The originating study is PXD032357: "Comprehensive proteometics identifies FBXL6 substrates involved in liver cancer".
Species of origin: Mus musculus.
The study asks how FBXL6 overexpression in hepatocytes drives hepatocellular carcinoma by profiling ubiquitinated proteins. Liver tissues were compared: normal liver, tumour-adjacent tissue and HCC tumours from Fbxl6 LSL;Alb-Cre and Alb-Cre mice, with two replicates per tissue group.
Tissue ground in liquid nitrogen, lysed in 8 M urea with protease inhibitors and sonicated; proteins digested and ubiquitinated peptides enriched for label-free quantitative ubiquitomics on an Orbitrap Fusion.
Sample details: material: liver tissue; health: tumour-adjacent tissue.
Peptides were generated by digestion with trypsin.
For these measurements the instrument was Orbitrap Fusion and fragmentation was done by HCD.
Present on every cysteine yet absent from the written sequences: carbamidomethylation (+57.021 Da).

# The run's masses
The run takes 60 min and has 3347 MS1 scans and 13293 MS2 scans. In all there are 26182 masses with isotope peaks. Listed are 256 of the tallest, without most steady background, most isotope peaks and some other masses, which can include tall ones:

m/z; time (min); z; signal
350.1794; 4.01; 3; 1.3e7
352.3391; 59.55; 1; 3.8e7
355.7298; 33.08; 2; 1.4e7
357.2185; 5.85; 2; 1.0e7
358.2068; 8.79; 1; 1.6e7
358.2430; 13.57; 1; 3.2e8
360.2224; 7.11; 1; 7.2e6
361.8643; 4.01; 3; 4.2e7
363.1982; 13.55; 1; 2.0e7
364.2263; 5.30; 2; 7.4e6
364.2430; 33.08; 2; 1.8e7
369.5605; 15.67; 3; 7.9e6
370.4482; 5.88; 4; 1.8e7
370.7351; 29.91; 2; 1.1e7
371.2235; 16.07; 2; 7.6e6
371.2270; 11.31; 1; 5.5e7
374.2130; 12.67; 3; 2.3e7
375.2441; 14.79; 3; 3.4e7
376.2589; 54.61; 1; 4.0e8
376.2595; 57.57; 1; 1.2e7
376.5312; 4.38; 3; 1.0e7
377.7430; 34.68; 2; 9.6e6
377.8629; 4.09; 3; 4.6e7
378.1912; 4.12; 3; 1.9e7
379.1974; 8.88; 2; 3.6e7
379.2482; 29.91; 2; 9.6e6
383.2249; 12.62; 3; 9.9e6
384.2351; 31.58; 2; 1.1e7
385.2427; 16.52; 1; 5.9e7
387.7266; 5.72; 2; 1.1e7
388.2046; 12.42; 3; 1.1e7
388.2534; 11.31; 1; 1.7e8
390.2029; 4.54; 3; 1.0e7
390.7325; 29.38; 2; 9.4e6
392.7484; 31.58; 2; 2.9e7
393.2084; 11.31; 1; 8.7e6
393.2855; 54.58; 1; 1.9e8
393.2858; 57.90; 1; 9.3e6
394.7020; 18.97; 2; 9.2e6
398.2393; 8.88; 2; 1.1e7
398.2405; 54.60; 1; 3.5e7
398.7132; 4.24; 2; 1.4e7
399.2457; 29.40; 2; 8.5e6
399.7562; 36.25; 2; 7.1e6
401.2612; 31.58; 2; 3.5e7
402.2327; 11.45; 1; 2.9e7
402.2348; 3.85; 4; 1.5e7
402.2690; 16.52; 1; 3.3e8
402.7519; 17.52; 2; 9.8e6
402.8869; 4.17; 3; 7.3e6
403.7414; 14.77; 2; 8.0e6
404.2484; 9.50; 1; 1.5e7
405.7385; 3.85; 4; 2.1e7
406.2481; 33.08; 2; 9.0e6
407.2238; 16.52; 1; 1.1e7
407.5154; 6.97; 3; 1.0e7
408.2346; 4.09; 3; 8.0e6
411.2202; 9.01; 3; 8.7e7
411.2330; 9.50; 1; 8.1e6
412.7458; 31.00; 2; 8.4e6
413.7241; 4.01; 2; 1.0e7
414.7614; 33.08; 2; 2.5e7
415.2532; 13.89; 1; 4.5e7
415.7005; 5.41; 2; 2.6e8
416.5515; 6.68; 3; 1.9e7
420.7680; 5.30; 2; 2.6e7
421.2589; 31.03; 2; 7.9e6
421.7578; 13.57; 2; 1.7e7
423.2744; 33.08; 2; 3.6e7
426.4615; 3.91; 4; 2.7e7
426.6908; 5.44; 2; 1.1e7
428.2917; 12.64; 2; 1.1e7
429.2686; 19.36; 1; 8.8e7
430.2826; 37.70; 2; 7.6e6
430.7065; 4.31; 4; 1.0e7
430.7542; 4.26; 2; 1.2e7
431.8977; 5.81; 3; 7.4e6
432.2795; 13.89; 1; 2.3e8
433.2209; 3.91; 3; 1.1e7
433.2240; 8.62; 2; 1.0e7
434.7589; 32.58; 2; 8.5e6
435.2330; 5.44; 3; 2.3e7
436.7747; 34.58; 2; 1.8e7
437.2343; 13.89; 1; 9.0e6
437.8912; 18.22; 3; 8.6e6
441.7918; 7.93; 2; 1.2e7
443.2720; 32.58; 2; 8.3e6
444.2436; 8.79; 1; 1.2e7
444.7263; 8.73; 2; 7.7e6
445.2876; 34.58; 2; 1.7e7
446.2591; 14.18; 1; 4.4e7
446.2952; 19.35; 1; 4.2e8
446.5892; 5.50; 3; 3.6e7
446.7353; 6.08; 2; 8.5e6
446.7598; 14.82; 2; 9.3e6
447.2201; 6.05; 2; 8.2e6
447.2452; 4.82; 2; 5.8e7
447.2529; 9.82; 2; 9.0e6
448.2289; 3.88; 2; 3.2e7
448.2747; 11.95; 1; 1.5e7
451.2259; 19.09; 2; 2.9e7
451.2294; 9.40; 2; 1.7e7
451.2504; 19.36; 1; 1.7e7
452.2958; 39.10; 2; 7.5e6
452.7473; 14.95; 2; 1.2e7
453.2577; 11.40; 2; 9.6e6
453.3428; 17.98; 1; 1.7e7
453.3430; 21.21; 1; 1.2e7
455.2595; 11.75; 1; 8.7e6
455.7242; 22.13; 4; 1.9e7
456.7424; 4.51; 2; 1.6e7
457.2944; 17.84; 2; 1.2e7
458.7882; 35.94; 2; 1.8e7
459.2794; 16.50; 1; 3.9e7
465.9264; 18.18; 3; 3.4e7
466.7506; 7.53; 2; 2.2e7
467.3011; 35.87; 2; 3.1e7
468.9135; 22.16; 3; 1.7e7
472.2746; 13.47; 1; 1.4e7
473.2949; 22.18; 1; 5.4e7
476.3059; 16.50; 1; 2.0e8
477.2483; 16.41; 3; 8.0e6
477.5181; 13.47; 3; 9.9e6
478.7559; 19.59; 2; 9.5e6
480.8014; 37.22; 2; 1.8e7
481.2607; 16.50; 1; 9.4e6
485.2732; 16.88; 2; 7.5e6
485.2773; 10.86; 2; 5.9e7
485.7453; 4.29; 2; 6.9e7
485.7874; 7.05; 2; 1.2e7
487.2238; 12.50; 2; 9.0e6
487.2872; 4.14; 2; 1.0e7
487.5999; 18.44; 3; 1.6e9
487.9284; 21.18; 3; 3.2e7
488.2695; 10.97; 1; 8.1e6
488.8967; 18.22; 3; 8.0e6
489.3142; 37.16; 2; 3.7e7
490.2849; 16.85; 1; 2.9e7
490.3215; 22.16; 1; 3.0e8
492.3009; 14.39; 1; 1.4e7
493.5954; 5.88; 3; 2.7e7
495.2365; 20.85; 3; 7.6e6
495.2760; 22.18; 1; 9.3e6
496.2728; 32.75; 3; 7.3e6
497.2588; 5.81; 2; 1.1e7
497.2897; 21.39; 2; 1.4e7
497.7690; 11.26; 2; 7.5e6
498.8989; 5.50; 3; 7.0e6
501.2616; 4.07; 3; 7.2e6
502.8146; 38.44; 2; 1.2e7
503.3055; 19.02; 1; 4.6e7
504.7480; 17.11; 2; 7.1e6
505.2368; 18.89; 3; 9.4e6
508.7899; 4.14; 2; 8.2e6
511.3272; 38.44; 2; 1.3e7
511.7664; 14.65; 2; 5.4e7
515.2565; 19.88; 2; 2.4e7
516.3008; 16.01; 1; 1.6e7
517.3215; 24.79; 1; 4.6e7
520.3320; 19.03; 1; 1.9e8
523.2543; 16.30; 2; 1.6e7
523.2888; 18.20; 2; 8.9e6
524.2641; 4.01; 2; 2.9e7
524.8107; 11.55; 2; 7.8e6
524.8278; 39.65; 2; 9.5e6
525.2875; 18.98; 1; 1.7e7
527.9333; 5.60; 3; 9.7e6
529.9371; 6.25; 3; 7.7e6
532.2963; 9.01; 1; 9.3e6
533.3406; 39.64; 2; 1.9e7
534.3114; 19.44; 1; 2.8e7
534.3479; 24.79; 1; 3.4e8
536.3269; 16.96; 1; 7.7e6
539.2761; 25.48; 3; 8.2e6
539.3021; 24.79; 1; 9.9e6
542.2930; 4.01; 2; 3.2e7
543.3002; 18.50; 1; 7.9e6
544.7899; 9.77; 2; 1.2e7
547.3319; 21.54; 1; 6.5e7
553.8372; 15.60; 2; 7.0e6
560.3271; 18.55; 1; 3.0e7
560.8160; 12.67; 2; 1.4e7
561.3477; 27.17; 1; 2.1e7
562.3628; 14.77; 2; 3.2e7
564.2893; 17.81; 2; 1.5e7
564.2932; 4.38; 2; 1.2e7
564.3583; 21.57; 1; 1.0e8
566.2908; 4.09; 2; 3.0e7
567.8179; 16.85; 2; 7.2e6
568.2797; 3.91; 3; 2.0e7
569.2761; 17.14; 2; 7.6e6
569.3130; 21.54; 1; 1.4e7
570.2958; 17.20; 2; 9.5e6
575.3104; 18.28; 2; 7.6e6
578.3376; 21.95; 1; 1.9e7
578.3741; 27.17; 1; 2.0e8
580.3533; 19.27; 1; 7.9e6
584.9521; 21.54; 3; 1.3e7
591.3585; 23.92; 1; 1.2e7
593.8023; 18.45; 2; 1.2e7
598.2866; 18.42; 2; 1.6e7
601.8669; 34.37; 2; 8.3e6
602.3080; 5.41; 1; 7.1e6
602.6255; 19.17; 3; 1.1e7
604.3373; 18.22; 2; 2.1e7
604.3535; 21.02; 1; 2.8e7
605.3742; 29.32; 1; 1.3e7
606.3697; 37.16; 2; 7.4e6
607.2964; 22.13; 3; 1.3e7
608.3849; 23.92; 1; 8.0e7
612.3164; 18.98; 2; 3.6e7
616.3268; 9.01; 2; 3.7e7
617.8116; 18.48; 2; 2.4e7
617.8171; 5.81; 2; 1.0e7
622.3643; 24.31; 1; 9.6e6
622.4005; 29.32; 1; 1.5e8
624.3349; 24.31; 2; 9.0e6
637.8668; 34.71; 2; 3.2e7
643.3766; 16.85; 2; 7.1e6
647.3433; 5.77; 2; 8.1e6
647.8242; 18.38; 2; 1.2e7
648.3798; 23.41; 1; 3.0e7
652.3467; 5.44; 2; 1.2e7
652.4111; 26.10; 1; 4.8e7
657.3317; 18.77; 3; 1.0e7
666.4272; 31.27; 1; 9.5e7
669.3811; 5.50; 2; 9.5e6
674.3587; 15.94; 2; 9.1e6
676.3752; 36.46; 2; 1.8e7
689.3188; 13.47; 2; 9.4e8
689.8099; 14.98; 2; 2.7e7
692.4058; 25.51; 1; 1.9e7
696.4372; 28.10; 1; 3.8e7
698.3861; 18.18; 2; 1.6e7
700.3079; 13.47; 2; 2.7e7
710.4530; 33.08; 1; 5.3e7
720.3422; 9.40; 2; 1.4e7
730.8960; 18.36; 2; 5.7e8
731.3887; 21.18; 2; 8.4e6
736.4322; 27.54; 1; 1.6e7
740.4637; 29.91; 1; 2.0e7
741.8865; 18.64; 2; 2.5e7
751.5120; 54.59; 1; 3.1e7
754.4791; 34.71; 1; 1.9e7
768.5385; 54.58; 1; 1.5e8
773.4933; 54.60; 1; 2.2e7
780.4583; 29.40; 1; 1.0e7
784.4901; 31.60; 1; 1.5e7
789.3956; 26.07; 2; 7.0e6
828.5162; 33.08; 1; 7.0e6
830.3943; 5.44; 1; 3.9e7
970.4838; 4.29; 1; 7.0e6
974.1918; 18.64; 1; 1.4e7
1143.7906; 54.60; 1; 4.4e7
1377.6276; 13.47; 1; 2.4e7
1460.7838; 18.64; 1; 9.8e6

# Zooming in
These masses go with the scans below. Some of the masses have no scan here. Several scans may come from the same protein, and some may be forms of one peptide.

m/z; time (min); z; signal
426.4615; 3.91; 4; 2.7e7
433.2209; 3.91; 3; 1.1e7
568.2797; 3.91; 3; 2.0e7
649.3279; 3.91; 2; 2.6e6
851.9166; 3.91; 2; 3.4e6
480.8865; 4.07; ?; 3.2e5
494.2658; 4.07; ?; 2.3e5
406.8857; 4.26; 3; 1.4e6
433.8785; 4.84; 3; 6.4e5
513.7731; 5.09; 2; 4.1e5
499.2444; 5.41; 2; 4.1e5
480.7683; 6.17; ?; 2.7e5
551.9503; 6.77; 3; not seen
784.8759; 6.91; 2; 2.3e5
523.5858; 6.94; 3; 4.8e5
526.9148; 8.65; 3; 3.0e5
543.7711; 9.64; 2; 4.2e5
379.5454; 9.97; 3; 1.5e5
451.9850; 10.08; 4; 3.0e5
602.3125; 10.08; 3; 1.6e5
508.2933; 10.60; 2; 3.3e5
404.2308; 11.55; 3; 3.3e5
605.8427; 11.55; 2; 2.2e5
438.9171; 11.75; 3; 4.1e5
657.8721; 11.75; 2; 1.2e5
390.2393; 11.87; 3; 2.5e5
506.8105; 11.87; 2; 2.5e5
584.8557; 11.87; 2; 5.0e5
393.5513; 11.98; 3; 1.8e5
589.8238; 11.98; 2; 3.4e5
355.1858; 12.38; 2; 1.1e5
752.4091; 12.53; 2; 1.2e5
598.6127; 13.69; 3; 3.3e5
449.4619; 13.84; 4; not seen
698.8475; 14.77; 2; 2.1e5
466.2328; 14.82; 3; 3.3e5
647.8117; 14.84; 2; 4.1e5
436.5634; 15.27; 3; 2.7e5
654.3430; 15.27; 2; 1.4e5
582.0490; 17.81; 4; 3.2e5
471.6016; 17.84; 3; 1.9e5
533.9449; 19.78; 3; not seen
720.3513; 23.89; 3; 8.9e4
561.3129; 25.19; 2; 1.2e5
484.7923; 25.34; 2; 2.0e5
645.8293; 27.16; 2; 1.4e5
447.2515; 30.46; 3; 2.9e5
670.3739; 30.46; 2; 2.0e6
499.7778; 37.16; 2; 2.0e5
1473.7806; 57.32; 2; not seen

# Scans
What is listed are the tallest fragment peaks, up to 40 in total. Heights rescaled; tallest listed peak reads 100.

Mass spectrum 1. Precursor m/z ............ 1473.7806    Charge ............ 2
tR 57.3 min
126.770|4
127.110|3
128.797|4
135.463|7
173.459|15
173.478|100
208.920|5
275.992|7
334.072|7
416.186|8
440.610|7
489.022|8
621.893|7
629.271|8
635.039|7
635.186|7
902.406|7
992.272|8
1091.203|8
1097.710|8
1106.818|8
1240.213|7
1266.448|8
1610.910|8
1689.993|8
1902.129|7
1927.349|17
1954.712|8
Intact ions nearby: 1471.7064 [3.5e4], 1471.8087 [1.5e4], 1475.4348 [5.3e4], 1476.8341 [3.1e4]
Peaks accounted for: no assignments
Candidate: unknown

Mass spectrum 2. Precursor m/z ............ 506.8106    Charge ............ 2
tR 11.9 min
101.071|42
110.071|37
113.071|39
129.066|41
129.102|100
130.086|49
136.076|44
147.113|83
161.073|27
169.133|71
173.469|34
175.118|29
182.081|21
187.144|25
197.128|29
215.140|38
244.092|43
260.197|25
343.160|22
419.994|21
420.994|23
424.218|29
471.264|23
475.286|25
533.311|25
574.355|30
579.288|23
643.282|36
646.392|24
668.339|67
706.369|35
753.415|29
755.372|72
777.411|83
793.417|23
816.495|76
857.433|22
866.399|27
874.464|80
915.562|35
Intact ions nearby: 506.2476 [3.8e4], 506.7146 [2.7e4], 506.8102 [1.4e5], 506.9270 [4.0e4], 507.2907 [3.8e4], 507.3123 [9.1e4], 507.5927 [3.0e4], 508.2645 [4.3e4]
Peaks accounted for: 147.113 = y1 +K, 260.197 = y2 +I, 475.286 = y4 +TN, 574.355 = y5 +V, 816.495 = y6 +K(gg), 915.562 = y7 +V, 197.128 = b2 +PV, 129.102 = y1-H2O, 130.086 = y1-NH3, 169.133 = a2
Candidate: PVK(gg)VTNIK
Match confidence: 99%

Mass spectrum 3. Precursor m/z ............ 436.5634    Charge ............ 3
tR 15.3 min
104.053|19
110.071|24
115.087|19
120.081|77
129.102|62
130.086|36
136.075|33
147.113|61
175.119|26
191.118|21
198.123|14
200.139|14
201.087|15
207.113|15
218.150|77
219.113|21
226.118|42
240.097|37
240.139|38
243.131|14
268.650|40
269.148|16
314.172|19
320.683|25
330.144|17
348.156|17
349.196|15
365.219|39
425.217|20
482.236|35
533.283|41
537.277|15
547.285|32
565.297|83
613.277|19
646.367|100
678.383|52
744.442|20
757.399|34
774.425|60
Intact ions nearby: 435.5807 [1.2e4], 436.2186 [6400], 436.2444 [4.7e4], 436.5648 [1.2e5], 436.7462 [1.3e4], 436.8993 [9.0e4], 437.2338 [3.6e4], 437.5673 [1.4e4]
Peaks accounted for: 147.113 = y1 +K, 218.150 = y2 +A, 365.219 = y3 +F, 565.297 = y5 +EA, 678.383 = y6 +L, 129.102 = y1-H2O, 130.086 = y1-NH3, 200.139 = y2-H2O, 547.285 = y5-H2O, 240.097 = b2-NH3, 482.236 = b3-NH3, 613.277 = b4-NH3, 191.118 = int AF-CO, 201.087 = int EA, 219.113 = int AF, 314.172 = int LEA, 330.144 = int EAF-H2O, 348.156 = int EAF, 104.053 = imm M, 120.081 = imm F
Candidate: QQK(gg)MLEAFAK
Match confidence: 99%

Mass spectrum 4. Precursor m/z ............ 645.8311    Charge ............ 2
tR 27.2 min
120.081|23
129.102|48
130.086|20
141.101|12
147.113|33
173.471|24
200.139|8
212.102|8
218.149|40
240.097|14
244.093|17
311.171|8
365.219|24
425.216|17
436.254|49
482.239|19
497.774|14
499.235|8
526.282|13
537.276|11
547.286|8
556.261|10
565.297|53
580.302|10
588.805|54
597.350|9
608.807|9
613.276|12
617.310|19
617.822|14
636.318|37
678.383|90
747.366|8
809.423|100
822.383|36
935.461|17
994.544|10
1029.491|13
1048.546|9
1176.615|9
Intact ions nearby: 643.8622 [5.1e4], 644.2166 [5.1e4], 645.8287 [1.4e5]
Compared with scan 3, the neutral mass is about 17.02 Da lighter. Recurring here: that scan's y1, y2, y3, y5 and y6.
Peaks accounted for: 147.113 = y1 +K, 218.149 = y2 +A, 365.219 = y3 +F, 436.254 = y4 +A, 565.297 = y5 +E, 678.383 = y6 +L, 809.423 = y7 +M, 526.282 = y8++ +K(gg), 240.097 = b2 +(pyro)-QQ, 482.239 = b3 +K(gg), 613.276 = b4 +M, 129.102 = y1-H2O, 130.086 = y1-NH3, 200.139 = y2-H2O, 547.286 = y5-H2O, 212.102 = a2, 120.081 = imm F
Candidate: (pyro)-QQK(gg)MLEAFAK
Match confidence: 99%

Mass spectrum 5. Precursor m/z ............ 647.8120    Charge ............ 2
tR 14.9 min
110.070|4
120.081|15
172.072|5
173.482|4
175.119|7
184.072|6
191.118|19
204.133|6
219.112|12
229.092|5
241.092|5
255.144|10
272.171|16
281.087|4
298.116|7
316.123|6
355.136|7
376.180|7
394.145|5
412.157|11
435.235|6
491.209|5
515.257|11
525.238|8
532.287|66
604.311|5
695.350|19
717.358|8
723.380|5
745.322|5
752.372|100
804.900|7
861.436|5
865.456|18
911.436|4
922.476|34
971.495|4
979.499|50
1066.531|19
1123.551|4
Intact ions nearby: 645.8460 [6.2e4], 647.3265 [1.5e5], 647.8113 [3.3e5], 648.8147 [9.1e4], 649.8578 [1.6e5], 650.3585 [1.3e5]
Peaks accounted for: 175.119 = y1 +R, 272.171 = y2 +P, 435.235 = y3 +Y, 532.287 = y4 +P, 695.350 = y5 +Y, 752.372 = y6 +G, 865.456 = y7 +I, 922.476 = y8 +G, 979.499 = y9 +G, 1066.531 = y10 +S, 1123.551 = y11 +G, 172.072 = b3 +GGG, 229.092 = b4 +G, 316.123 = b5 +S, 255.144 = y2-NH3, 515.257 = y4-NH3, 298.116 = b5-H2O, 355.136 = b6-H2O, 412.157 = b7-H2O, 525.238 = b8-H2O, 745.322 = b10-H2O
Candidate: GGGGSGGIGYPYPR
Match confidence: 99%

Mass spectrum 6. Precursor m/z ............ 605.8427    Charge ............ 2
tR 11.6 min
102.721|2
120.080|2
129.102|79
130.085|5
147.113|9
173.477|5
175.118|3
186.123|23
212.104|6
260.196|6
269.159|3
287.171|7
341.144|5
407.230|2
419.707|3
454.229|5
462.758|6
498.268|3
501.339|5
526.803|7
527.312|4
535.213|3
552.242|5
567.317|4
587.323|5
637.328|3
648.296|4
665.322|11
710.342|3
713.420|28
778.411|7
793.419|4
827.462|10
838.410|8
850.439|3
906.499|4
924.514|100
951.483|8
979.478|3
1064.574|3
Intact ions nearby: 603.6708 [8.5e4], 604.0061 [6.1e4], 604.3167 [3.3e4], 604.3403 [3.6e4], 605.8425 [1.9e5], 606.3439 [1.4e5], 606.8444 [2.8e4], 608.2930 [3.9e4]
Peaks accounted for: 147.113 = y1 +K, 260.196 = y2 +L, 501.339 = y4 +QL, 713.420 = y6 +PD, 827.462 = y7 +N, 924.514 = y8 +P, 462.758 = y8++, 526.803 = y9++ +K, 287.171 = b3 +TGK, 498.268 = b5 +PN, 710.342 = b7 +PD, 838.410 = b8 +Q, 419.707 = b8++, 951.483 = b9 +L, 1064.574 = b10 +L, 129.102 = y1-H2O, 130.085 = y1-NH3, 906.499 = y8-H2O, 269.159 = b3-H2O, 186.123 = int GK, 212.104 = int PN, 341.144 = int PDQ, 454.229 = int PDQL, 552.242 = int PNPDQ, 567.317 = int PDQLL, 665.322 = int PNPDQL
Candidate: TGKPNPDQLLK
Match confidence: 99%

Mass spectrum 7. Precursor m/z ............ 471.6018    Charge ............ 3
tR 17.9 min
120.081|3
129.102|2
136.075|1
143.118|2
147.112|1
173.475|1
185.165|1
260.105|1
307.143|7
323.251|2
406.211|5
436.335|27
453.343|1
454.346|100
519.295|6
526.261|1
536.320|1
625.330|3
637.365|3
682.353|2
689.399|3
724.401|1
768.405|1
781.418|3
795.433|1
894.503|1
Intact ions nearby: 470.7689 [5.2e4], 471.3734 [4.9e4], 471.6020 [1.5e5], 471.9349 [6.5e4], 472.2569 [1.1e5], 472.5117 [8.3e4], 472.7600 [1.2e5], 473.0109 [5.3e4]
Peaks accounted for: 147.112 = y1 +K, 307.143 = y2 +C, 406.211 = y3 +V, 519.295 = y4 +L, 689.399 = y6 +GL, 625.330 = b5, 724.401 = b6 +V, 781.418 = b7 +G, 894.503 = b8 +L, 129.102 = y1-H2O
Candidate: VPK(gg)GEVGLLVCK
Match confidence: 99%

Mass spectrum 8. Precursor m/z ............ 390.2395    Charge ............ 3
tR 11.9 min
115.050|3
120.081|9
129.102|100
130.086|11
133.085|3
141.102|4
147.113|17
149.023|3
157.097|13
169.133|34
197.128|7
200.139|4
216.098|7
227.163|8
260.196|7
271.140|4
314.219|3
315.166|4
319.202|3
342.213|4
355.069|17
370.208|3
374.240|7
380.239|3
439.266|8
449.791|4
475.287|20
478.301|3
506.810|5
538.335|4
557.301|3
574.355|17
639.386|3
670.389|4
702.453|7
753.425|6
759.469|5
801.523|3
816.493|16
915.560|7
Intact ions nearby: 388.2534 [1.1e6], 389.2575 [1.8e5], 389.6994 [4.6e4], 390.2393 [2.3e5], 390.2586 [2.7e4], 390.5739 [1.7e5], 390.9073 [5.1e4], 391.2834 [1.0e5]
Against scan 2, this peptide measures about 156.09 Da heavier. The two peak together, so the shorter may have broken off the longer in the ion source. The peaks in common include that scan's y1, y2, y4, y5, y6 and y7.
Peaks accounted for: 147.113 = y1 +K, 260.196 = y2 +I, 374.240 = y3 +N, 475.287 = y4 +T, 574.355 = y5 +V, 816.493 = y6 +K(gg), 915.560 = y7 +V, 506.810 = y8++ +P, 157.097 = b2 +GV, 130.086 = y1-NH3, 129.102 = a2, 169.133 = int VP-CO, 197.128 = int VP, 216.098 = int TN, 314.219 = int VK(gg)-CO, 315.166 = int VTN, 342.213 = int VK(gg), 439.266 = int PVK(gg), 538.335 = int VPVK(gg), 557.301 = int K(gg)VTN, 639.386 = int PVK(gg)VT, 753.425 = int PVK(gg)VTN
Candidate: GVPVK(gg)VTNIK
Match confidence: 99%

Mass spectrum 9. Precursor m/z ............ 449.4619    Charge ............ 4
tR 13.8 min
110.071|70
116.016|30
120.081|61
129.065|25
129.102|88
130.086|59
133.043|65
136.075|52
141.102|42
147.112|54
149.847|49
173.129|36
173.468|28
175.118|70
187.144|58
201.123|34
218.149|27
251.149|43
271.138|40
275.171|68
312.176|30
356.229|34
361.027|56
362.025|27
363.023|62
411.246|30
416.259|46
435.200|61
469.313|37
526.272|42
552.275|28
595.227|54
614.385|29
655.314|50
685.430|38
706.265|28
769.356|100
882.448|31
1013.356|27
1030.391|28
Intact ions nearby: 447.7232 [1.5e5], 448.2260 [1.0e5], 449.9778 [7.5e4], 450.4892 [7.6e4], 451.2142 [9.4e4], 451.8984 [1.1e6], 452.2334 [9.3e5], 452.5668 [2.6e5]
Peaks accounted for: 147.112 = y1 +K, 218.149 = y2 +A, 275.171 = y3 +G, 435.200 = y4 +C, 595.227 = y5 +C, 1030.391 = y8 +CFQ, 129.102 = y1-H2O, 130.086 = y1-NH3, 201.123 = y2-NH3, 706.265 = y6-NH3, 1013.356 = y8-NH3, 110.071 = imm H, 120.081 = imm F, 133.043 = imm C(cam)
Candidate: AK(gg)SLLHCFQCCGAK as its M+1 isotope
Match confidence: 90%

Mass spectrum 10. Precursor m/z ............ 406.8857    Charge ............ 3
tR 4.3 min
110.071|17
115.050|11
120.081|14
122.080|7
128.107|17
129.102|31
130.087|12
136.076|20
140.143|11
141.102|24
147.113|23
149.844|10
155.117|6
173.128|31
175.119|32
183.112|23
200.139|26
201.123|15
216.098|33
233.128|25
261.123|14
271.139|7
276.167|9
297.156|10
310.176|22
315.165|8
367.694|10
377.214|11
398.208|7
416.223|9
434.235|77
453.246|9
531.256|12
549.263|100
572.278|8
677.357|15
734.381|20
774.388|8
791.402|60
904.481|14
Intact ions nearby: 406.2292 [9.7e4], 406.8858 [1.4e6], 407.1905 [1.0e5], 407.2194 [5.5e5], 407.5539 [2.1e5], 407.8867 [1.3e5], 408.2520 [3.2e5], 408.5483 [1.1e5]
Peaks accounted for: 175.119 = y1 +R, 276.167 = y2 +T, 377.214 = y3 +T, 434.235 = y4 +G, 549.263 = y5 +D, 791.402 = y6 +K(gg), 904.481 = y7 +I, 201.123 = b2 +VT, 315.165 = b3 +N, 416.223 = y4-H2O, 531.256 = y5-H2O, 183.112 = b2-H2O, 297.156 = b3-H2O, 173.128 = a2, 216.098 = int TN
Candidate: VTNIK(gg)DGTTR
Match confidence: 99%

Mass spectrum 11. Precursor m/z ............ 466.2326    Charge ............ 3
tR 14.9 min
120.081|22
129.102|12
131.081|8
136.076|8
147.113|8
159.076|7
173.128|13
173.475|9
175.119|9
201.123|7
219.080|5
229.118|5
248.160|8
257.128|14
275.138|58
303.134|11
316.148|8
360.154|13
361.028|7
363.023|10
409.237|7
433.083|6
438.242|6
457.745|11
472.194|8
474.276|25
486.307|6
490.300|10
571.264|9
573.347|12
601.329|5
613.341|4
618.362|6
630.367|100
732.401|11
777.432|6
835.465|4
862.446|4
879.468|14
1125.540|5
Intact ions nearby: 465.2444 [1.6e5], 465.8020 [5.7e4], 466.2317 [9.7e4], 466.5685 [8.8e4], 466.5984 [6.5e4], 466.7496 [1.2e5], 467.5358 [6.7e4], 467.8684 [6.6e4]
Peaks accounted for: 147.113 = y1 +K, 248.160 = y2 +T, 490.300 = y3 +K(gg), 618.362 = y4 +Q, 732.401 = y5 +N, 879.468 = y6 +F, 1125.540 = y8 +DM, 159.076 = b2 +AS, 129.102 = y1-H2O, 601.329 = y4-NH3, 862.446 = y6-NH3, 131.081 = a2, 316.148 = int SLD, 120.081 = imm F
Candidate: ASLDMFNQK(gg)TK
Match confidence: 99%

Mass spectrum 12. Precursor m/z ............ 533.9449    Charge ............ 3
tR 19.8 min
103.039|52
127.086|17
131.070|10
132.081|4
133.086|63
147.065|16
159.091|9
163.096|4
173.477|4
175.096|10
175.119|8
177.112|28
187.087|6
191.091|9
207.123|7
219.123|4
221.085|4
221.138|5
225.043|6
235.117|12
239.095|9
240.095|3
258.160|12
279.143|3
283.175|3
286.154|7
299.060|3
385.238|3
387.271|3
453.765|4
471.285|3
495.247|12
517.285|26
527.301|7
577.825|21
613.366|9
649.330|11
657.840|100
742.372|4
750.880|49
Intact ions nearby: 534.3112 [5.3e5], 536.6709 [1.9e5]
Peaks accounted for: 175.119 = y1 +R, 387.271 = y3 +LV, 613.366 = y5 +PE, 385.238 = y6++ +R, 453.765 = y7++ +H, 527.301 = y8++ +F, 577.825 = y9++ +T, 657.840 = y10++ +C, 750.880 = y11++ +W, 286.154 = b2 +VW, 649.330 = y10-NH3++, 742.372 = y11-NH3++, 258.160 = a2, 159.091 = imm W
Candidate: VWCTFHRPELVR
Match confidence: 99%

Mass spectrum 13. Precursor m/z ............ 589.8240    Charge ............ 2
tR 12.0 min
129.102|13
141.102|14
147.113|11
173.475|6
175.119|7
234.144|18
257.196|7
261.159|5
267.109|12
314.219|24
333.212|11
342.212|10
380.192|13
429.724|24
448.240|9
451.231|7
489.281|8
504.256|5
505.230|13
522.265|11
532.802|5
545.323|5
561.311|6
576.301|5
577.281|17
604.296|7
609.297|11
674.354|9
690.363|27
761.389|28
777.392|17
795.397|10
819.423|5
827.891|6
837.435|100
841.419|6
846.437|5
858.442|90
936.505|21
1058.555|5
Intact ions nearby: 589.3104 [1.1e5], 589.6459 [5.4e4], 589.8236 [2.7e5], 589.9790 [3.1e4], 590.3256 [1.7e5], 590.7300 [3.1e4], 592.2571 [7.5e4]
Peaks accounted for: 147.113 = y1 +K, 234.144 = y2 +S, 333.212 = y3 +V, 448.240 = y4 +D, 577.281 = y5 +E, 690.363 = y6 +I, 837.435 = y7 +F, 936.505 = y8 +V, 342.212 = b2 +K(gg)V, 489.281 = b3 +F, 846.437 = b6 +IED, 129.102 = y1-H2O, 819.423 = y7-H2O, 314.219 = a2, 261.159 = int FI, 505.230 = int FIED
Candidate: K(gg)VFIEDVSK
Match confidence: 99%

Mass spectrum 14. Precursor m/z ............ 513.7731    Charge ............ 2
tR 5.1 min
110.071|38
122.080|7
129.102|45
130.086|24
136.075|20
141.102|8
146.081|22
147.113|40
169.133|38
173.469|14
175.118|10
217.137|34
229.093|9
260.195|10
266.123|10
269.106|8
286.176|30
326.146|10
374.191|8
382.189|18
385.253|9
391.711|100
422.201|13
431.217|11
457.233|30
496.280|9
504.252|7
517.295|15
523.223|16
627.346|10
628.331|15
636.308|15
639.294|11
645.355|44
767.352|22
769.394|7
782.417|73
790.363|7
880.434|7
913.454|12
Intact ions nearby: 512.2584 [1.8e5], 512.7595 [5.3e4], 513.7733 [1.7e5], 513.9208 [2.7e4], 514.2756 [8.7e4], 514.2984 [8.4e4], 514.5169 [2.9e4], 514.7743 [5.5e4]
Peaks accounted for: 147.113 = y1 +K, 260.195 = y2 +L, 517.295 = y4 +EQ, 645.355 = y5 +Q, 782.417 = y6 +H, 391.711 = y6++, 913.454 = y7 +M, 457.233 = y7++, 382.189 = b3 +LMH, 639.294 = b5 +QE, 767.352 = b6 +Q, 880.434 = b7 +L, 129.102 = y1-H2O, 130.086 = y1-NH3, 627.346 = y5-H2O, 628.331 = y5-NH3, 217.137 = a2, 266.123 = int HQ, 269.106 = int MH, 523.223 = int HQEQ, 110.071 = imm H
Candidate: LMHQEQLK
Match confidence: 99%

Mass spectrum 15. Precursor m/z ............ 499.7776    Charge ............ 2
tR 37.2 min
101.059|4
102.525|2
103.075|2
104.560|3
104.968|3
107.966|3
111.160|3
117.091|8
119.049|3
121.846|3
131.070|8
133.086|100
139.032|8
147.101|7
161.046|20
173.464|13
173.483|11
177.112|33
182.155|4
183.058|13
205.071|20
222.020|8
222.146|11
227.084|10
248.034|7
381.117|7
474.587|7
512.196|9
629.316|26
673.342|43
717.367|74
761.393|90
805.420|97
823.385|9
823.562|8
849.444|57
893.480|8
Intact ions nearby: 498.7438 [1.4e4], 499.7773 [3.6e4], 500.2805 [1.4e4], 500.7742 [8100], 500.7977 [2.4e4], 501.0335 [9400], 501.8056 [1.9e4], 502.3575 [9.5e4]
Peaks accounted for: no assignments
Candidate: unknown

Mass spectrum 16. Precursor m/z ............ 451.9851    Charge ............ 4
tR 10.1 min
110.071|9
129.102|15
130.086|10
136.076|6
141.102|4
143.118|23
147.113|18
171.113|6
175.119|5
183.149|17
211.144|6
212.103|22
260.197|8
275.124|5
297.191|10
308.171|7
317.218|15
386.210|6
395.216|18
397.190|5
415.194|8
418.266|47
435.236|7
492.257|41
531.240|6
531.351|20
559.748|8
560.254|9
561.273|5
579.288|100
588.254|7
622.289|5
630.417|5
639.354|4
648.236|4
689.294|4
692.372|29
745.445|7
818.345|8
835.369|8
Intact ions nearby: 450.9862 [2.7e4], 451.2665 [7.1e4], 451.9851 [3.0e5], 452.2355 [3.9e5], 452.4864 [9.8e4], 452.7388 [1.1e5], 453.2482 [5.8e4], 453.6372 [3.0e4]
Peaks accounted for: 147.113 = y1 +K, 260.197 = y2 +L, 317.218 = y3 +G, 418.266 = y4 +T, 531.351 = y5 +I, 630.417 = y6 +V, 745.445 = y7 +D, 171.113 = b2 +AV, 308.171 = b3 +H, 560.254 = b5 +HD, 689.294 = b6 +E, 818.345 = b7 +E, 588.254 = b9++ +K(gg)D, 129.102 = y1-H2O, 130.086 = y1-NH3, 143.118 = a2, 110.071 = imm H
Candidate: AVHHDEEK(gg)DVITGLK
Match confidence: 99%

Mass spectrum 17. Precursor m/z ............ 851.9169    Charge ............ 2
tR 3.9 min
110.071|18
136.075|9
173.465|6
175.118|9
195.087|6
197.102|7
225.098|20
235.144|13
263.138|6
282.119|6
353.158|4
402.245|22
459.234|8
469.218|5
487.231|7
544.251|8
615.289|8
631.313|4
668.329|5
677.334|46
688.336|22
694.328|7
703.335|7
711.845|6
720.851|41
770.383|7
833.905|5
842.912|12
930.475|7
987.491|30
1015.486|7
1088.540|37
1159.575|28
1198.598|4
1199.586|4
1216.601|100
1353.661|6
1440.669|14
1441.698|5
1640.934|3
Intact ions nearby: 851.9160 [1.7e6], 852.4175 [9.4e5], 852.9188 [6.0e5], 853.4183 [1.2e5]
Peaks accounted for: 175.118 = y1 +R, 402.245 = y3 +QV, 631.313 = y5 +ND, 688.336 = y6 +G, 930.475 = y7 +K(gg), 987.491 = y8 +G, 1088.540 = y9 +T, 1159.575 = y10 +A, 1216.601 = y11 +G, 1353.661 = y12 +H, 677.334 = y12++, 720.851 = y13++ +S, 770.383 = y14++ +V, 263.138 = b2 +YV, 487.231 = b4 +SH, 544.251 = b5 +G, 615.289 = b6 +A, 1015.486 = b9 +TGK(gg), 1198.598 = y11-H2O, 1199.586 = y11-NH3, 668.329 = y12-H2O++, 711.845 = y13-H2O++, 469.218 = b4-H2O, 235.144 = a2, 459.234 = a4, 842.912 = precursor-H2O++, 195.087 = int HG, 197.102 = int SH-CO, 225.098 = int SH, 282.119 = int SHG, 353.158 = int SHGA, 110.071 = imm H, 136.075 = imm Y
Candidate: YVSHGATGK(gg)GNDQVR
Match confidence: 99%

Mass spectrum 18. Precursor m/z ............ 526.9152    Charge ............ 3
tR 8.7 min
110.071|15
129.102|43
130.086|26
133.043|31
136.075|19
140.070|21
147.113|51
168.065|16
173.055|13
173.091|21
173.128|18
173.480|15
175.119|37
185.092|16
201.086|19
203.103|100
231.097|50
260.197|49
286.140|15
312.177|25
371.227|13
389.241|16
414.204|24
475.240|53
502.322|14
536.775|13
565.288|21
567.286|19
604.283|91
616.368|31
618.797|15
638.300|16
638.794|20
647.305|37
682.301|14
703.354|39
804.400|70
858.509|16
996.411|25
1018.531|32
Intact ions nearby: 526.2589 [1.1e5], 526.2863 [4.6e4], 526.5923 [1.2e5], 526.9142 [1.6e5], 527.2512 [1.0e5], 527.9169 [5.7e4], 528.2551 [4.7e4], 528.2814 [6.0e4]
Peaks accounted for: 175.119 = y1 +R, 312.177 = y2 +H, 475.240 = y3 +Y, 604.283 = y4 +E, 703.354 = y5 +V, 804.400 = y6 +T, 567.286 = y8++ +SK(gg), 647.305 = y9++ +C, 173.055 = b2 +DG, 286.140 = b3 +L, 638.300 = y9-H2O++, 638.794 = y9-NH3++, 110.071 = imm H, 133.043 = imm C(cam), 136.075 = imm Y
Candidate: DGLCSK(gg)TVEYHR
Match confidence: 99%

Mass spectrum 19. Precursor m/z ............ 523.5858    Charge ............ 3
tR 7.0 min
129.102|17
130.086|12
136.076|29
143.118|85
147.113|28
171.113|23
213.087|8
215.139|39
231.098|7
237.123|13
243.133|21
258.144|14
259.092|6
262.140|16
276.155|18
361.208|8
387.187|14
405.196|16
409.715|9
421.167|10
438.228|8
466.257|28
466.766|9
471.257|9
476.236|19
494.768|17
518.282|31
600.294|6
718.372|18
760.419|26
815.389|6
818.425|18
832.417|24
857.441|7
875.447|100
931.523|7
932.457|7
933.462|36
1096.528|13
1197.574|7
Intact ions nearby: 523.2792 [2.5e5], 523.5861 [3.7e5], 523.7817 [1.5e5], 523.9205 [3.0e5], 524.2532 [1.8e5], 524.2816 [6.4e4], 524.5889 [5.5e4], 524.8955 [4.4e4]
Peaks accounted for: 147.113 = y1 +K, 262.140 = y2 +D, 361.208 = y3 +V, 476.236 = y4 +D, 718.372 = y5 +K(gg), 832.417 = y6 +N, 933.462 = y7 +T, 1096.528 = y8 +Y, 1197.574 = y9 +T, 243.133 = b2 +LE, 129.102 = y1-H2O, 130.086 = y1-NH3, 815.389 = y6-NH3, 215.139 = a2, 136.076 = imm Y
Candidate: LEETYTNK(gg)DVDK
Match confidence: 99%

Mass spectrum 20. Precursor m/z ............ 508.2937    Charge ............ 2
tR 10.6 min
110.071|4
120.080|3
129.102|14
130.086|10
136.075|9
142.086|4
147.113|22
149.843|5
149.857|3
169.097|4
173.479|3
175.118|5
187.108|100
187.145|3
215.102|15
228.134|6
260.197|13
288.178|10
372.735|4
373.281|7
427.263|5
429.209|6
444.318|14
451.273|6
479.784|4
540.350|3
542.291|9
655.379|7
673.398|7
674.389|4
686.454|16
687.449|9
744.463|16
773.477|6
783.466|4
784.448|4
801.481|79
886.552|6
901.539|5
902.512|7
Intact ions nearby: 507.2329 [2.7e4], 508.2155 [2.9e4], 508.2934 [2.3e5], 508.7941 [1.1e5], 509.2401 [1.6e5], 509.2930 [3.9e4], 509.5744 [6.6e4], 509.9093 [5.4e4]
Peaks accounted for: 147.113 = y1 +K, 260.197 = y2 +L, 373.281 = y3 +L, 444.318 = y4 +A, 686.454 = y5 +K(gg), 801.481 = y6 +D, 215.102 = b2 +DV, 129.102 = y1-H2O, 130.086 = y1-NH3, 783.466 = y6-H2O, 784.448 = y6-NH3, 187.108 = a2, 427.263 = int K(gg)AL, 429.209 = int DK(gg)A, 540.350 = int K(gg)ALL, 542.291 = int DK(gg)AL
Candidate: DVDK(gg)ALLK
Match confidence: 99%

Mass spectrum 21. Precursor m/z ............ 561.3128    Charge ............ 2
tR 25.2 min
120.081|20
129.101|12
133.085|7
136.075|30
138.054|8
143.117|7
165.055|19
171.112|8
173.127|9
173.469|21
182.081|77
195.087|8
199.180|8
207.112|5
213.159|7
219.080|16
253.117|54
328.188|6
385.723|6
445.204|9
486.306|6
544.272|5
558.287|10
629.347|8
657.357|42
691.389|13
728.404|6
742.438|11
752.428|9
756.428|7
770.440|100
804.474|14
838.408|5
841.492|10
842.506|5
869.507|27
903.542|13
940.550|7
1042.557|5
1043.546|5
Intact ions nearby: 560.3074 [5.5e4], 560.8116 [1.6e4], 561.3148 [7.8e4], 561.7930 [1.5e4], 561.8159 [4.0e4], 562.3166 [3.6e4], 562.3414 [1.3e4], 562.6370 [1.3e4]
Peaks accounted for: 182.081 = y1 +Y, 253.117 = y2 +A, 445.204 = b3 +SK(gg)D, 558.287 = b4 +I, 657.357 = b5 +V, 770.440 = b6 +L, 385.723 = b6++, 869.507 = b7 +V, 940.550 = b8 +A, 752.428 = b6-H2O, 143.117 = int VA-CO, 171.112 = int VA, 213.159 = int IV, 328.188 = int DIV, 136.075 = imm Y
Candidate: SK(gg)DIVLVAY
Match confidence: 99%

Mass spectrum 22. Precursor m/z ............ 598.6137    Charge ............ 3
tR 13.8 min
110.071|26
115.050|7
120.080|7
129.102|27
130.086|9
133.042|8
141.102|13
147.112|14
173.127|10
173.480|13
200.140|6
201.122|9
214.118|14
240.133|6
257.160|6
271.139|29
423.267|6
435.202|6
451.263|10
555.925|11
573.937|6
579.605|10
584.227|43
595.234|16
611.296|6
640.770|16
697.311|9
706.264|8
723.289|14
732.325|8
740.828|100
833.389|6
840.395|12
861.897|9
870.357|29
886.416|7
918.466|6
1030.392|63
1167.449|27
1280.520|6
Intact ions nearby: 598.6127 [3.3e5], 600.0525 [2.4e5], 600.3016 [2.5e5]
Peaks accounted for: 147.112 = y1 +K, 435.202 = y4 +CGA, 595.234 = y5 +C, 723.289 = y6 +Q, 870.357 = y7 +F, 1030.392 = y8 +C, 1167.449 = y9 +H, 584.227 = y9++, 640.770 = y10++ +L, 697.311 = y11++ +L, 740.828 = y12++ +S, 861.897 = y13++ +K(gg), 129.102 = y1-H2O, 130.086 = y1-NH3, 200.140 = y2-H2O, 201.122 = y2-NH3, 257.160 = y3-H2O, 706.264 = y6-NH3, 451.263 = int SLLH, 110.071 = imm H, 120.080 = imm F, 133.042 = imm C(cam)
Candidate: AK(gg)SLLHCFQCCGAK
Match confidence: 99%

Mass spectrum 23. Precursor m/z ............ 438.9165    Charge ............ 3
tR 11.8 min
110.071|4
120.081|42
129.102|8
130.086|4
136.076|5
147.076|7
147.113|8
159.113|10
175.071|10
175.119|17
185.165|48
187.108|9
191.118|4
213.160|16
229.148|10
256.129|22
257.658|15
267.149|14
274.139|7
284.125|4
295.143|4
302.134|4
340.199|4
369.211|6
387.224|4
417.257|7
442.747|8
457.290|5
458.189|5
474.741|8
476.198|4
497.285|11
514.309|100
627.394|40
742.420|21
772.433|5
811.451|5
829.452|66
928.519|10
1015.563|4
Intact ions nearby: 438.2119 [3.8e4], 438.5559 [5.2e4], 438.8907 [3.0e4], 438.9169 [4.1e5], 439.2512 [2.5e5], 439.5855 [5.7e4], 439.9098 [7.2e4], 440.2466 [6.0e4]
Peaks accounted for: 175.119 = y1 +R, 417.257 = y2 +K(gg), 514.309 = y3 +P, 257.658 = y3++, 627.394 = y4 +L, 742.420 = y5 +D, 829.452 = y6 +S, 928.519 = y7 +V, 213.160 = b2 +LV, 387.224 = b4 +SS, 497.285 = y3-NH3, 369.211 = b4-H2O, 185.165 = a2, 147.076 = int SS-CO, 159.113 = int VS-CO, 175.071 = int SS, 187.108 = int VS, 256.129 = int VSS-H2O, 274.139 = int VSS, 284.125 = int VSD-H2O, 302.134 = int VSD, 340.199 = int PK(gg)
Candidate: LVSSVSDLPK(gg)R
Match confidence: 99%

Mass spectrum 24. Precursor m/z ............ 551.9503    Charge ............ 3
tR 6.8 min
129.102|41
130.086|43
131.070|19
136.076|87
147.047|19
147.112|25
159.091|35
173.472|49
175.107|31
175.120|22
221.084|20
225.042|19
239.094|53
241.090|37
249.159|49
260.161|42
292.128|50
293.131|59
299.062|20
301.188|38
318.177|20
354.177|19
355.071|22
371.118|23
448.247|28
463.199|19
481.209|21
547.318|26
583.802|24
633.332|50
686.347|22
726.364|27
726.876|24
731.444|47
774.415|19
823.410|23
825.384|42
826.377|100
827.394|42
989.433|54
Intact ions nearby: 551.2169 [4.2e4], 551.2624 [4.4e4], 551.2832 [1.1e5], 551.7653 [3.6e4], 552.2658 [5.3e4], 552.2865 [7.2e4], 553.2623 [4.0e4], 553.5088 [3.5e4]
Peaks accounted for: 147.112 = y1 +K, 301.188 = y3 +PG, 686.347 = y7, 823.410 = y8 +H, 583.802 = y10++ +TK(gg), 633.332 = y11++ +V, 726.364 = y12++ +W, 129.102 = y1-H2O, 130.086 = y1-NH3, 175.107 = a2, 159.091 = imm W
Candidate: TTWVTK(gg)HAAENPGK
Match confidence: 99%

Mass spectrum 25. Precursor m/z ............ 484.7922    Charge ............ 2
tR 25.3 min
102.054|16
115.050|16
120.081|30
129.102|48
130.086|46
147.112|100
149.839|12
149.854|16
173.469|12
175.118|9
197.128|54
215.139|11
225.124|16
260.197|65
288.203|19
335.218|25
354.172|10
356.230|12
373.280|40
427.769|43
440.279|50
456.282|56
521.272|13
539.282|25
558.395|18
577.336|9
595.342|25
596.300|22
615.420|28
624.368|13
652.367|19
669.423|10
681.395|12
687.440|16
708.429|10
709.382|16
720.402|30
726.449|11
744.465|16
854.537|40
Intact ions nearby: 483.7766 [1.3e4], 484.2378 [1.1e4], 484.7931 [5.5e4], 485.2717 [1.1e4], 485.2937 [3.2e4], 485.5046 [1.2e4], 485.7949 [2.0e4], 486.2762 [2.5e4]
Peaks accounted for: 147.112 = y1 +K, 260.197 = y2 +L, 373.280 = y3 +I, 615.420 = y4 +K(gg), 744.465 = y5 +E, 225.124 = b2 +(pyro)-QL, 354.172 = b3 +E, 596.300 = b4 +K(gg), 709.382 = b5 +I, 129.102 = y1-H2O, 130.086 = y1-NH3, 726.449 = y5-H2O, 197.128 = a2, 681.395 = a5, 356.230 = int K(gg)I, 102.054 = imm E
Candidate: (pyro)-QLEK(gg)ILK
Match confidence: 98%

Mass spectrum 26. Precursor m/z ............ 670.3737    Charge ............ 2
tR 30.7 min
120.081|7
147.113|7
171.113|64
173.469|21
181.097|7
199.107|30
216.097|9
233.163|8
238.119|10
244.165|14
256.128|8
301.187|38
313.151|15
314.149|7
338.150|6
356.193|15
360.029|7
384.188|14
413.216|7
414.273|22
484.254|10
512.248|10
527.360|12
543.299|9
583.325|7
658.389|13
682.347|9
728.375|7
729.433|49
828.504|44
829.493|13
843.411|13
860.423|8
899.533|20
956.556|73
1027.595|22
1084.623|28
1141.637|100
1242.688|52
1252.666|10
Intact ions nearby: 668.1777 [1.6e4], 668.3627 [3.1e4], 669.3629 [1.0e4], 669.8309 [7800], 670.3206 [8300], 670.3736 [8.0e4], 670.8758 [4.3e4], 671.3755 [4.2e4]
Peaks accounted for: 147.113 = y1 +K, 244.165 = y2 +P, 301.187 = y3 +G, 414.273 = y4 +I, 527.360 = y5 +L, 658.389 = y6 +M, 729.433 = y7 +A, 828.504 = y8 +V, 899.533 = y9 +A, 956.556 = y10 +G, 1027.595 = y11 +A, 1084.623 = y12 +G, 1141.637 = y13 +G, 1242.688 = y14 +T, 199.107 = b2 +PT, 256.128 = b3 +G, 313.151 = b4 +G, 384.188 = b5 +A, 512.248 = b7 +GA, 682.347 = b9 +VA, 181.097 = b2-H2O, 238.119 = b3-H2O, 171.113 = a2, 356.193 = a5, 484.254 = a7, 216.097 = int TGG
Candidate: PTGGAGAVAMLIGPK
Match confidence: 99%

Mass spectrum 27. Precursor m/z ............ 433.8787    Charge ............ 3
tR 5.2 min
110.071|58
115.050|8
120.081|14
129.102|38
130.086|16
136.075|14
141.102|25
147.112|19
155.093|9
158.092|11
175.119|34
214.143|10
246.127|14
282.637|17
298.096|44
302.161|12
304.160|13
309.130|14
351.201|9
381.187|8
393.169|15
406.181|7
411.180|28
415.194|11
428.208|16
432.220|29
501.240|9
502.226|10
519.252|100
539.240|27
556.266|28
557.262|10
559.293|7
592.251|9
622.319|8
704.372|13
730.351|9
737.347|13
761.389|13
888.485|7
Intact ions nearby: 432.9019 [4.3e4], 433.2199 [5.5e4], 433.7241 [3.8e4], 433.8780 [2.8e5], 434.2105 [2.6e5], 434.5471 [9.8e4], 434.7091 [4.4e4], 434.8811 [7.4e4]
Peaks accounted for: 175.119 = y1 +R, 304.160 = y2 +E, 432.220 = y3 +Q, 519.252 = y4 +S, 761.389 = y5 +K(gg), 298.096 = b2 +HC, 411.180 = b3 +I, 539.240 = b4 +Q, 158.092 = y1-NH3, 415.194 = y3-NH3, 501.240 = y4-H2O, 502.226 = y4-NH3, 393.169 = b3-H2O, 428.208 = precursor-NH3+++, 110.071 = imm H
Candidate: HCIQK(gg)SQER
Match confidence: 99%

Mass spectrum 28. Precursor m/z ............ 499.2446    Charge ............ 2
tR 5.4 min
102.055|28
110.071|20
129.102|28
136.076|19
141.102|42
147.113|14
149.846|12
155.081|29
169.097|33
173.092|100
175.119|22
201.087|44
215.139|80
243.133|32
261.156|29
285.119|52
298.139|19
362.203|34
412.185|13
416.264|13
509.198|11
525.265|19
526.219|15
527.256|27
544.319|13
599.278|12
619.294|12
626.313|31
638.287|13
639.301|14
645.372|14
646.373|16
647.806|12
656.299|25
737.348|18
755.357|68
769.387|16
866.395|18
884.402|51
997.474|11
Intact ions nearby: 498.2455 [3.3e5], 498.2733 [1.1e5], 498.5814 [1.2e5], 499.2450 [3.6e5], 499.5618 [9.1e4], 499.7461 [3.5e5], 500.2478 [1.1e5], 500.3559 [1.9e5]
Relative to scan 19, this peptide measures about 571.26 Da lighter. The peaks in common include scan 19's b2 and y1. Moved by the same mass: scan 19's y6 to 261.156 (y2 here), y7 to 362.203 (y3 here), y8 to 525.265 (y4 here), y9 to 626.313 (y5 here).
Peaks accounted for: 147.113 = y1 +K, 261.156 = y2 +N, 362.203 = y3 +T, 525.265 = y4 +Y, 626.313 = y5 +T, 755.357 = y6 +E, 884.402 = y7 +E, 243.133 = b2 +LE, 129.102 = y1-H2O, 866.395 = y7-H2O, 215.139 = a2, 102.055 = imm E, 136.076 = imm Y
Candidate: LEETYTNK
Match confidence: 99%

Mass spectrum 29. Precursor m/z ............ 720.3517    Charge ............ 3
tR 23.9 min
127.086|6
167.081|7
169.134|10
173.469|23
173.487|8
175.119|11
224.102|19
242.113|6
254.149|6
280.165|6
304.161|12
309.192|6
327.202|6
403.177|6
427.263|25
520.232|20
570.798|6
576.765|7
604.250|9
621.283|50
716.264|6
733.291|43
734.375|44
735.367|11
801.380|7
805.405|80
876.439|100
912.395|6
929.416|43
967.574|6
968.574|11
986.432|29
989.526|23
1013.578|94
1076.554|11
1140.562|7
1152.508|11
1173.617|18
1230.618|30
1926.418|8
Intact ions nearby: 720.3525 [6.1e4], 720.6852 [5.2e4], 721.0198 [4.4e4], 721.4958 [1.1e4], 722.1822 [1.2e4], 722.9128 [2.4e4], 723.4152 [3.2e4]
Peaks accounted for: 175.119 = y1 +R, 304.161 = y2 +E, 520.232 = y4 +SE, 621.283 = y5 +T, 734.375 = y6 +L, 805.405 = y7 +A, 876.439 = y8 +A, 989.526 = y9 +I, 1076.554 = y10 +S, 1173.617 = y11 +P, 1230.618 = y12 +G, 403.177 = b2 +K(gg)C, 604.250 = b4 +SN, 733.291 = b5 +E, 929.416 = b7 +PV, 986.432 = b8 +G, 716.264 = b5-NH3, 912.395 = b7-NH3, 1152.508 = b10-H2O, 576.765 = b10-H2O++, 224.102 = int GPS-H2O, 242.113 = int GPS, 254.149 = int PVG
Candidate: K(gg)CSNEPVGPSIAALTSEER
Match confidence: 99%

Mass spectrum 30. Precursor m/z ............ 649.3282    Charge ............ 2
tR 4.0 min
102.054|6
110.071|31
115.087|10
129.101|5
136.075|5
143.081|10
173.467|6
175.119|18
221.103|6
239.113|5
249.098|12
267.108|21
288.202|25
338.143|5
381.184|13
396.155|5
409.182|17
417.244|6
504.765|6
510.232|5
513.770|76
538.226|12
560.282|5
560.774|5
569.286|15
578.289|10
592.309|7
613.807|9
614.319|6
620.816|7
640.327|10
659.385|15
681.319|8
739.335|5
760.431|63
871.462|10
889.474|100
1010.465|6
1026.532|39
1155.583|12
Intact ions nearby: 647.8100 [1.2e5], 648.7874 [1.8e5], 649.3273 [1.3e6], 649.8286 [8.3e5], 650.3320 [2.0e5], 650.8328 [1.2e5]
Peaks accounted for: 175.119 = y1 +R, 288.202 = y2 +L, 417.244 = y3 +E, 659.385 = y4 +K(gg), 760.431 = y5 +T, 889.474 = y6 +E, 1026.532 = y7 +H, 513.770 = y7++, 1155.583 = y8 +E, 578.289 = y8++, 613.807 = y9++ +A, 143.081 = b2 +AA, 409.182 = b4 +EH, 538.226 = b5 +E, 1010.465 = b8 +TK(gg)E, 871.462 = y6-H2O, 504.765 = y7-H2O++, 569.286 = y8-H2O++, 115.087 = a2, 510.232 = a5, 640.327 = precursor-H2O++, 239.113 = int EH-CO, 249.098 = int EH-H2O, 267.108 = int EH, 338.143 = int AEH, 102.054 = imm E, 110.071 = imm H
Candidate: AAEHETK(gg)ELR
Match confidence: 99%

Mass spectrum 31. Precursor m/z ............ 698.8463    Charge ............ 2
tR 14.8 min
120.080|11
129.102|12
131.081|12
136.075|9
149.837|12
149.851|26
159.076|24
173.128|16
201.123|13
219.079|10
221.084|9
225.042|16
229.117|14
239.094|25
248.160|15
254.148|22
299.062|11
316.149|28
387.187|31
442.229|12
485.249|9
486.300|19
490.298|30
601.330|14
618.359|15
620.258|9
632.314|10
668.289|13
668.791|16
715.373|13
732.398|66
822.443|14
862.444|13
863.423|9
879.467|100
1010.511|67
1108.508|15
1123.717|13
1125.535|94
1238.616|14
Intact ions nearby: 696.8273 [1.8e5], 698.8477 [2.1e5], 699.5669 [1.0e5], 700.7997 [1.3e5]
Same neutral mass as scan 11, in a different charge state and at about the same time. Shared peaks include scan 11's b2, y2, y3, y4, y5, y6 and y8.
Peaks accounted for: 248.160 = y2 +TK, 490.298 = y3 +K(gg), 618.359 = y4 +Q, 732.398 = y5 +N, 879.467 = y6 +F, 1010.511 = y7 +M, 1125.535 = y8 +D, 1238.616 = y9 +L, 159.076 = b2 +AS, 387.187 = b4 +LD, 129.102 = y1-H2O, 601.330 = y4-NH3, 715.373 = y5-NH3, 862.444 = y6-NH3, 1108.508 = y8-NH3, 254.148 = b3-H2O, 131.081 = a2, 173.128 = int SL-CO, 201.123 = int SL, 229.117 = int LD, 316.149 = int SLD, 485.249 = int NQK(gg), 632.314 = int FNQK(gg), 120.080 = imm F
Candidate: ASLDMFNQK(gg)TK
Match confidence: 98%

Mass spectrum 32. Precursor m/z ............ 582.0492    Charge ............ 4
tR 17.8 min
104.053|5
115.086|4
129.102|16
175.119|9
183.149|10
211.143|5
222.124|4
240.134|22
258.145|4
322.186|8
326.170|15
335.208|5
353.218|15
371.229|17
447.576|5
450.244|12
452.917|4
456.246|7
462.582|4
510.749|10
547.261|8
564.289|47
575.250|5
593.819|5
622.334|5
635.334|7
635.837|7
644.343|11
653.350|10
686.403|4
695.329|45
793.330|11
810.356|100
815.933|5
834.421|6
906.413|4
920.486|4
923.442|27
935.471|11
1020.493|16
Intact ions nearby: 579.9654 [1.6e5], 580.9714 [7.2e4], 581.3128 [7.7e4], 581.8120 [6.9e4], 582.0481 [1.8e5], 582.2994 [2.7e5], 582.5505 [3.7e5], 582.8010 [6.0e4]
Peaks accounted for: 175.119 = y1 +R, 322.186 = y2 +F, 450.244 = y3 +Q, 564.289 = y4 +N, 695.329 = y5 +M, 810.356 = y6 +D, 923.442 = y7 +L, 1020.493 = y8 +P, 510.749 = y8++, 258.145 = b2 +EK, 371.229 = b3 +L, 653.350 = b11++, 815.933 = b14++ +PLD, 547.261 = y4-NH3, 793.330 = y6-NH3, 906.413 = y7-NH3, 240.134 = b2-H2O, 353.218 = b3-H2O, 686.403 = b6-H2O, 593.819 = b10-H2O++, 644.343 = b11-H2O++, 183.149 = int LP-CO, 211.143 = int LP, 326.170 = int PLD, 104.053 = imm M
Candidate: EKLPVHK(gg)SGNTPLDMNQFR
Match confidence: 99%

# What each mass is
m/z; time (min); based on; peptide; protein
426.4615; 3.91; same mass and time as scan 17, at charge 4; YVSHGATGK(gg)GNDQVR; Ass1
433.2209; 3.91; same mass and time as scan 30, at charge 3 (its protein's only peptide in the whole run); AAEHETK(gg)ELR; Slc43a3 (rests on one peptide)
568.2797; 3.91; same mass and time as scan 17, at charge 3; YVSHGATGK(gg)GNDQVR; Ass1
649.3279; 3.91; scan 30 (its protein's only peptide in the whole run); AAEHETK(gg)ELR; Slc43a3 (rests on one peptide)
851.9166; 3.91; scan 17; YVSHGATGK(gg)GNDQVR; Ass1
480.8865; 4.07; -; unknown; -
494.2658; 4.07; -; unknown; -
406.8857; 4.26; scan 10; VTNIK(gg)DGTTR; Ass1
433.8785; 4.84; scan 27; HCIQK(gg)SQER; Ass1
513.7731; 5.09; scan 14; LMHQEQLK; Haao
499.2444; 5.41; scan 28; LEETYTNK; Hmgcs2
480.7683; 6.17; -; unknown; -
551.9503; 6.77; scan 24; TTWVTK(gg)HAAENPGK; Hnrnpu
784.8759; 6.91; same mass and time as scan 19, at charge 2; LEETYTNK(gg)DVDK; Hmgcs2
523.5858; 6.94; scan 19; LEETYTNK(gg)DVDK; Hmgcs2
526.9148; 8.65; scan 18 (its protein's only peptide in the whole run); DGLCSK(gg)TVEYHR; Kct2 (or a close relative) (rests on one peptide)
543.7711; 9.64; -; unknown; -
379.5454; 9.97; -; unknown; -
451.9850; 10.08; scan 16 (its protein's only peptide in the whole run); AVHHDEEK(gg)DVITGLK; Cybb (rests on one peptide)
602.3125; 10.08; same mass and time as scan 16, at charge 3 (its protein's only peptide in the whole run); AVHHDEEK(gg)DVITGLK; Cybb (rests on one peptide)
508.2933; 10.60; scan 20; DVDK(gg)ALLK; Hmgcs2
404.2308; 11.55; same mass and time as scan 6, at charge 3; TGKPNPDQLLK; Haao
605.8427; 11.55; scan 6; TGKPNPDQLLK; Haao
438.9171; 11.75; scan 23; LVSSVSDLPK(gg)R; Hmgcs2
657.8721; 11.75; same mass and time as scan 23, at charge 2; LVSSVSDLPK(gg)R; Hmgcs2
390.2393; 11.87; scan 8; GVPVK(gg)VTNIK; Ass1
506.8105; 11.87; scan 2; PVK(gg)VTNIK; Ass1
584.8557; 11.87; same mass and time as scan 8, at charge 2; GVPVK(gg)VTNIK; Ass1
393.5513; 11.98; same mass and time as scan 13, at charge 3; K(gg)VFIEDVSK; Ass1
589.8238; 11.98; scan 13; K(gg)VFIEDVSK; Ass1
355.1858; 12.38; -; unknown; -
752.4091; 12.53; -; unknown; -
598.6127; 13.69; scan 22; AK(gg)SLLHCFQCCGAK; Slc27a2
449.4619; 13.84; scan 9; AK(gg)SLLHCFQCCGAK as its M+1 isotope; Slc27a2
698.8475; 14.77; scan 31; ASLDMFNQK(gg)TK; Hmgcs2
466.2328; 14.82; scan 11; ASLDMFNQK(gg)TK; Hmgcs2
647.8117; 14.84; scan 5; GGGGSGGIGYPYPR; Hnrnpu
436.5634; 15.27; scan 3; QQK(gg)MLEAFAK; Crot
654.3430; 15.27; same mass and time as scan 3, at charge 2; QQK(gg)MLEAFAK; Crot
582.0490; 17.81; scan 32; EKLPVHK(gg)SGNTPLDMNQFR; Crot
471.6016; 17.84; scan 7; VPK(gg)GEVGLLVCK; Slc27a2
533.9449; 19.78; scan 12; VWCTFHRPELVR; Akr1c6
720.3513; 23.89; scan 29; K(gg)CSNEPVGPSIAALTSEER; Crot
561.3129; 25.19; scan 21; SK(gg)DIVLVAY; Akr1c6 (or a close relative)
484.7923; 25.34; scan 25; (pyro)-QLEK(gg)ILK; Akr1c6 (or a close relative)
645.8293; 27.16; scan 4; (pyro)-QQK(gg)MLEAFAK; Crot
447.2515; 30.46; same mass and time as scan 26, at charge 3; PTGGAGAVAMLIGPK; Hmgcs2
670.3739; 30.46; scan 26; PTGGAGAVAMLIGPK; Hmgcs2
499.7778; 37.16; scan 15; unknown; -
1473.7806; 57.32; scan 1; unknown; -

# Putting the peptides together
- Scans 2, 8, 10, 13, 17 and 27: 6 peptides of Argininosuccinate synthase (Ass1, P16460). These scans cover residues 58-66, 113-127, 230-244 and 336-344 of its 412 residues.
- Scans 3, 4, 29 and 32: 3 peptides of Peroxisomal carnitine O-octanoyltransferase (Crot, Q9DC50). These scans cover residues 142-160, 227-245 and 480-489 of its 612 residues.
- Scans 5 and 24: 2 peptides of Heterogeneous nuclear ribonucleoprotein U (Hnrnpu, Q8VEK3). These scans cover residues 487-500 and 717-730 of its 800 residues.
- Scans 6 and 14: 2 peptides of 3-hydroxyanthranilate 3,4-dioxygenase (Haao, Q78JT3). These scans cover residues 26-33 and 156-166 of its 286 residues.
- Scans 7, 9 and 22: 2 peptides of Long-chain fatty acid transport protein 2 (Slc27a2, O35488). These scans cover residues 140-153 and 417-428 of its 620 residues.
- Scans 11, 19, 20, 23, 26, 28 and 31: 6 peptides of Hydroxymethylglutaryl-CoA synthase, mitochondrial (Hmgcs2, P54869). These scans cover residues 207-221, 343-369 and 438-448 of its 508 residues.
- Scans 12, 21 and 25: 3 peptides of Estradiol 17 beta-dehydrogenase 5 (Akr1c6, P70694). These scans cover residues 85-96, 172-178 and 208-216 of its 323 residues. 2 of the peptides could also come from a close relative.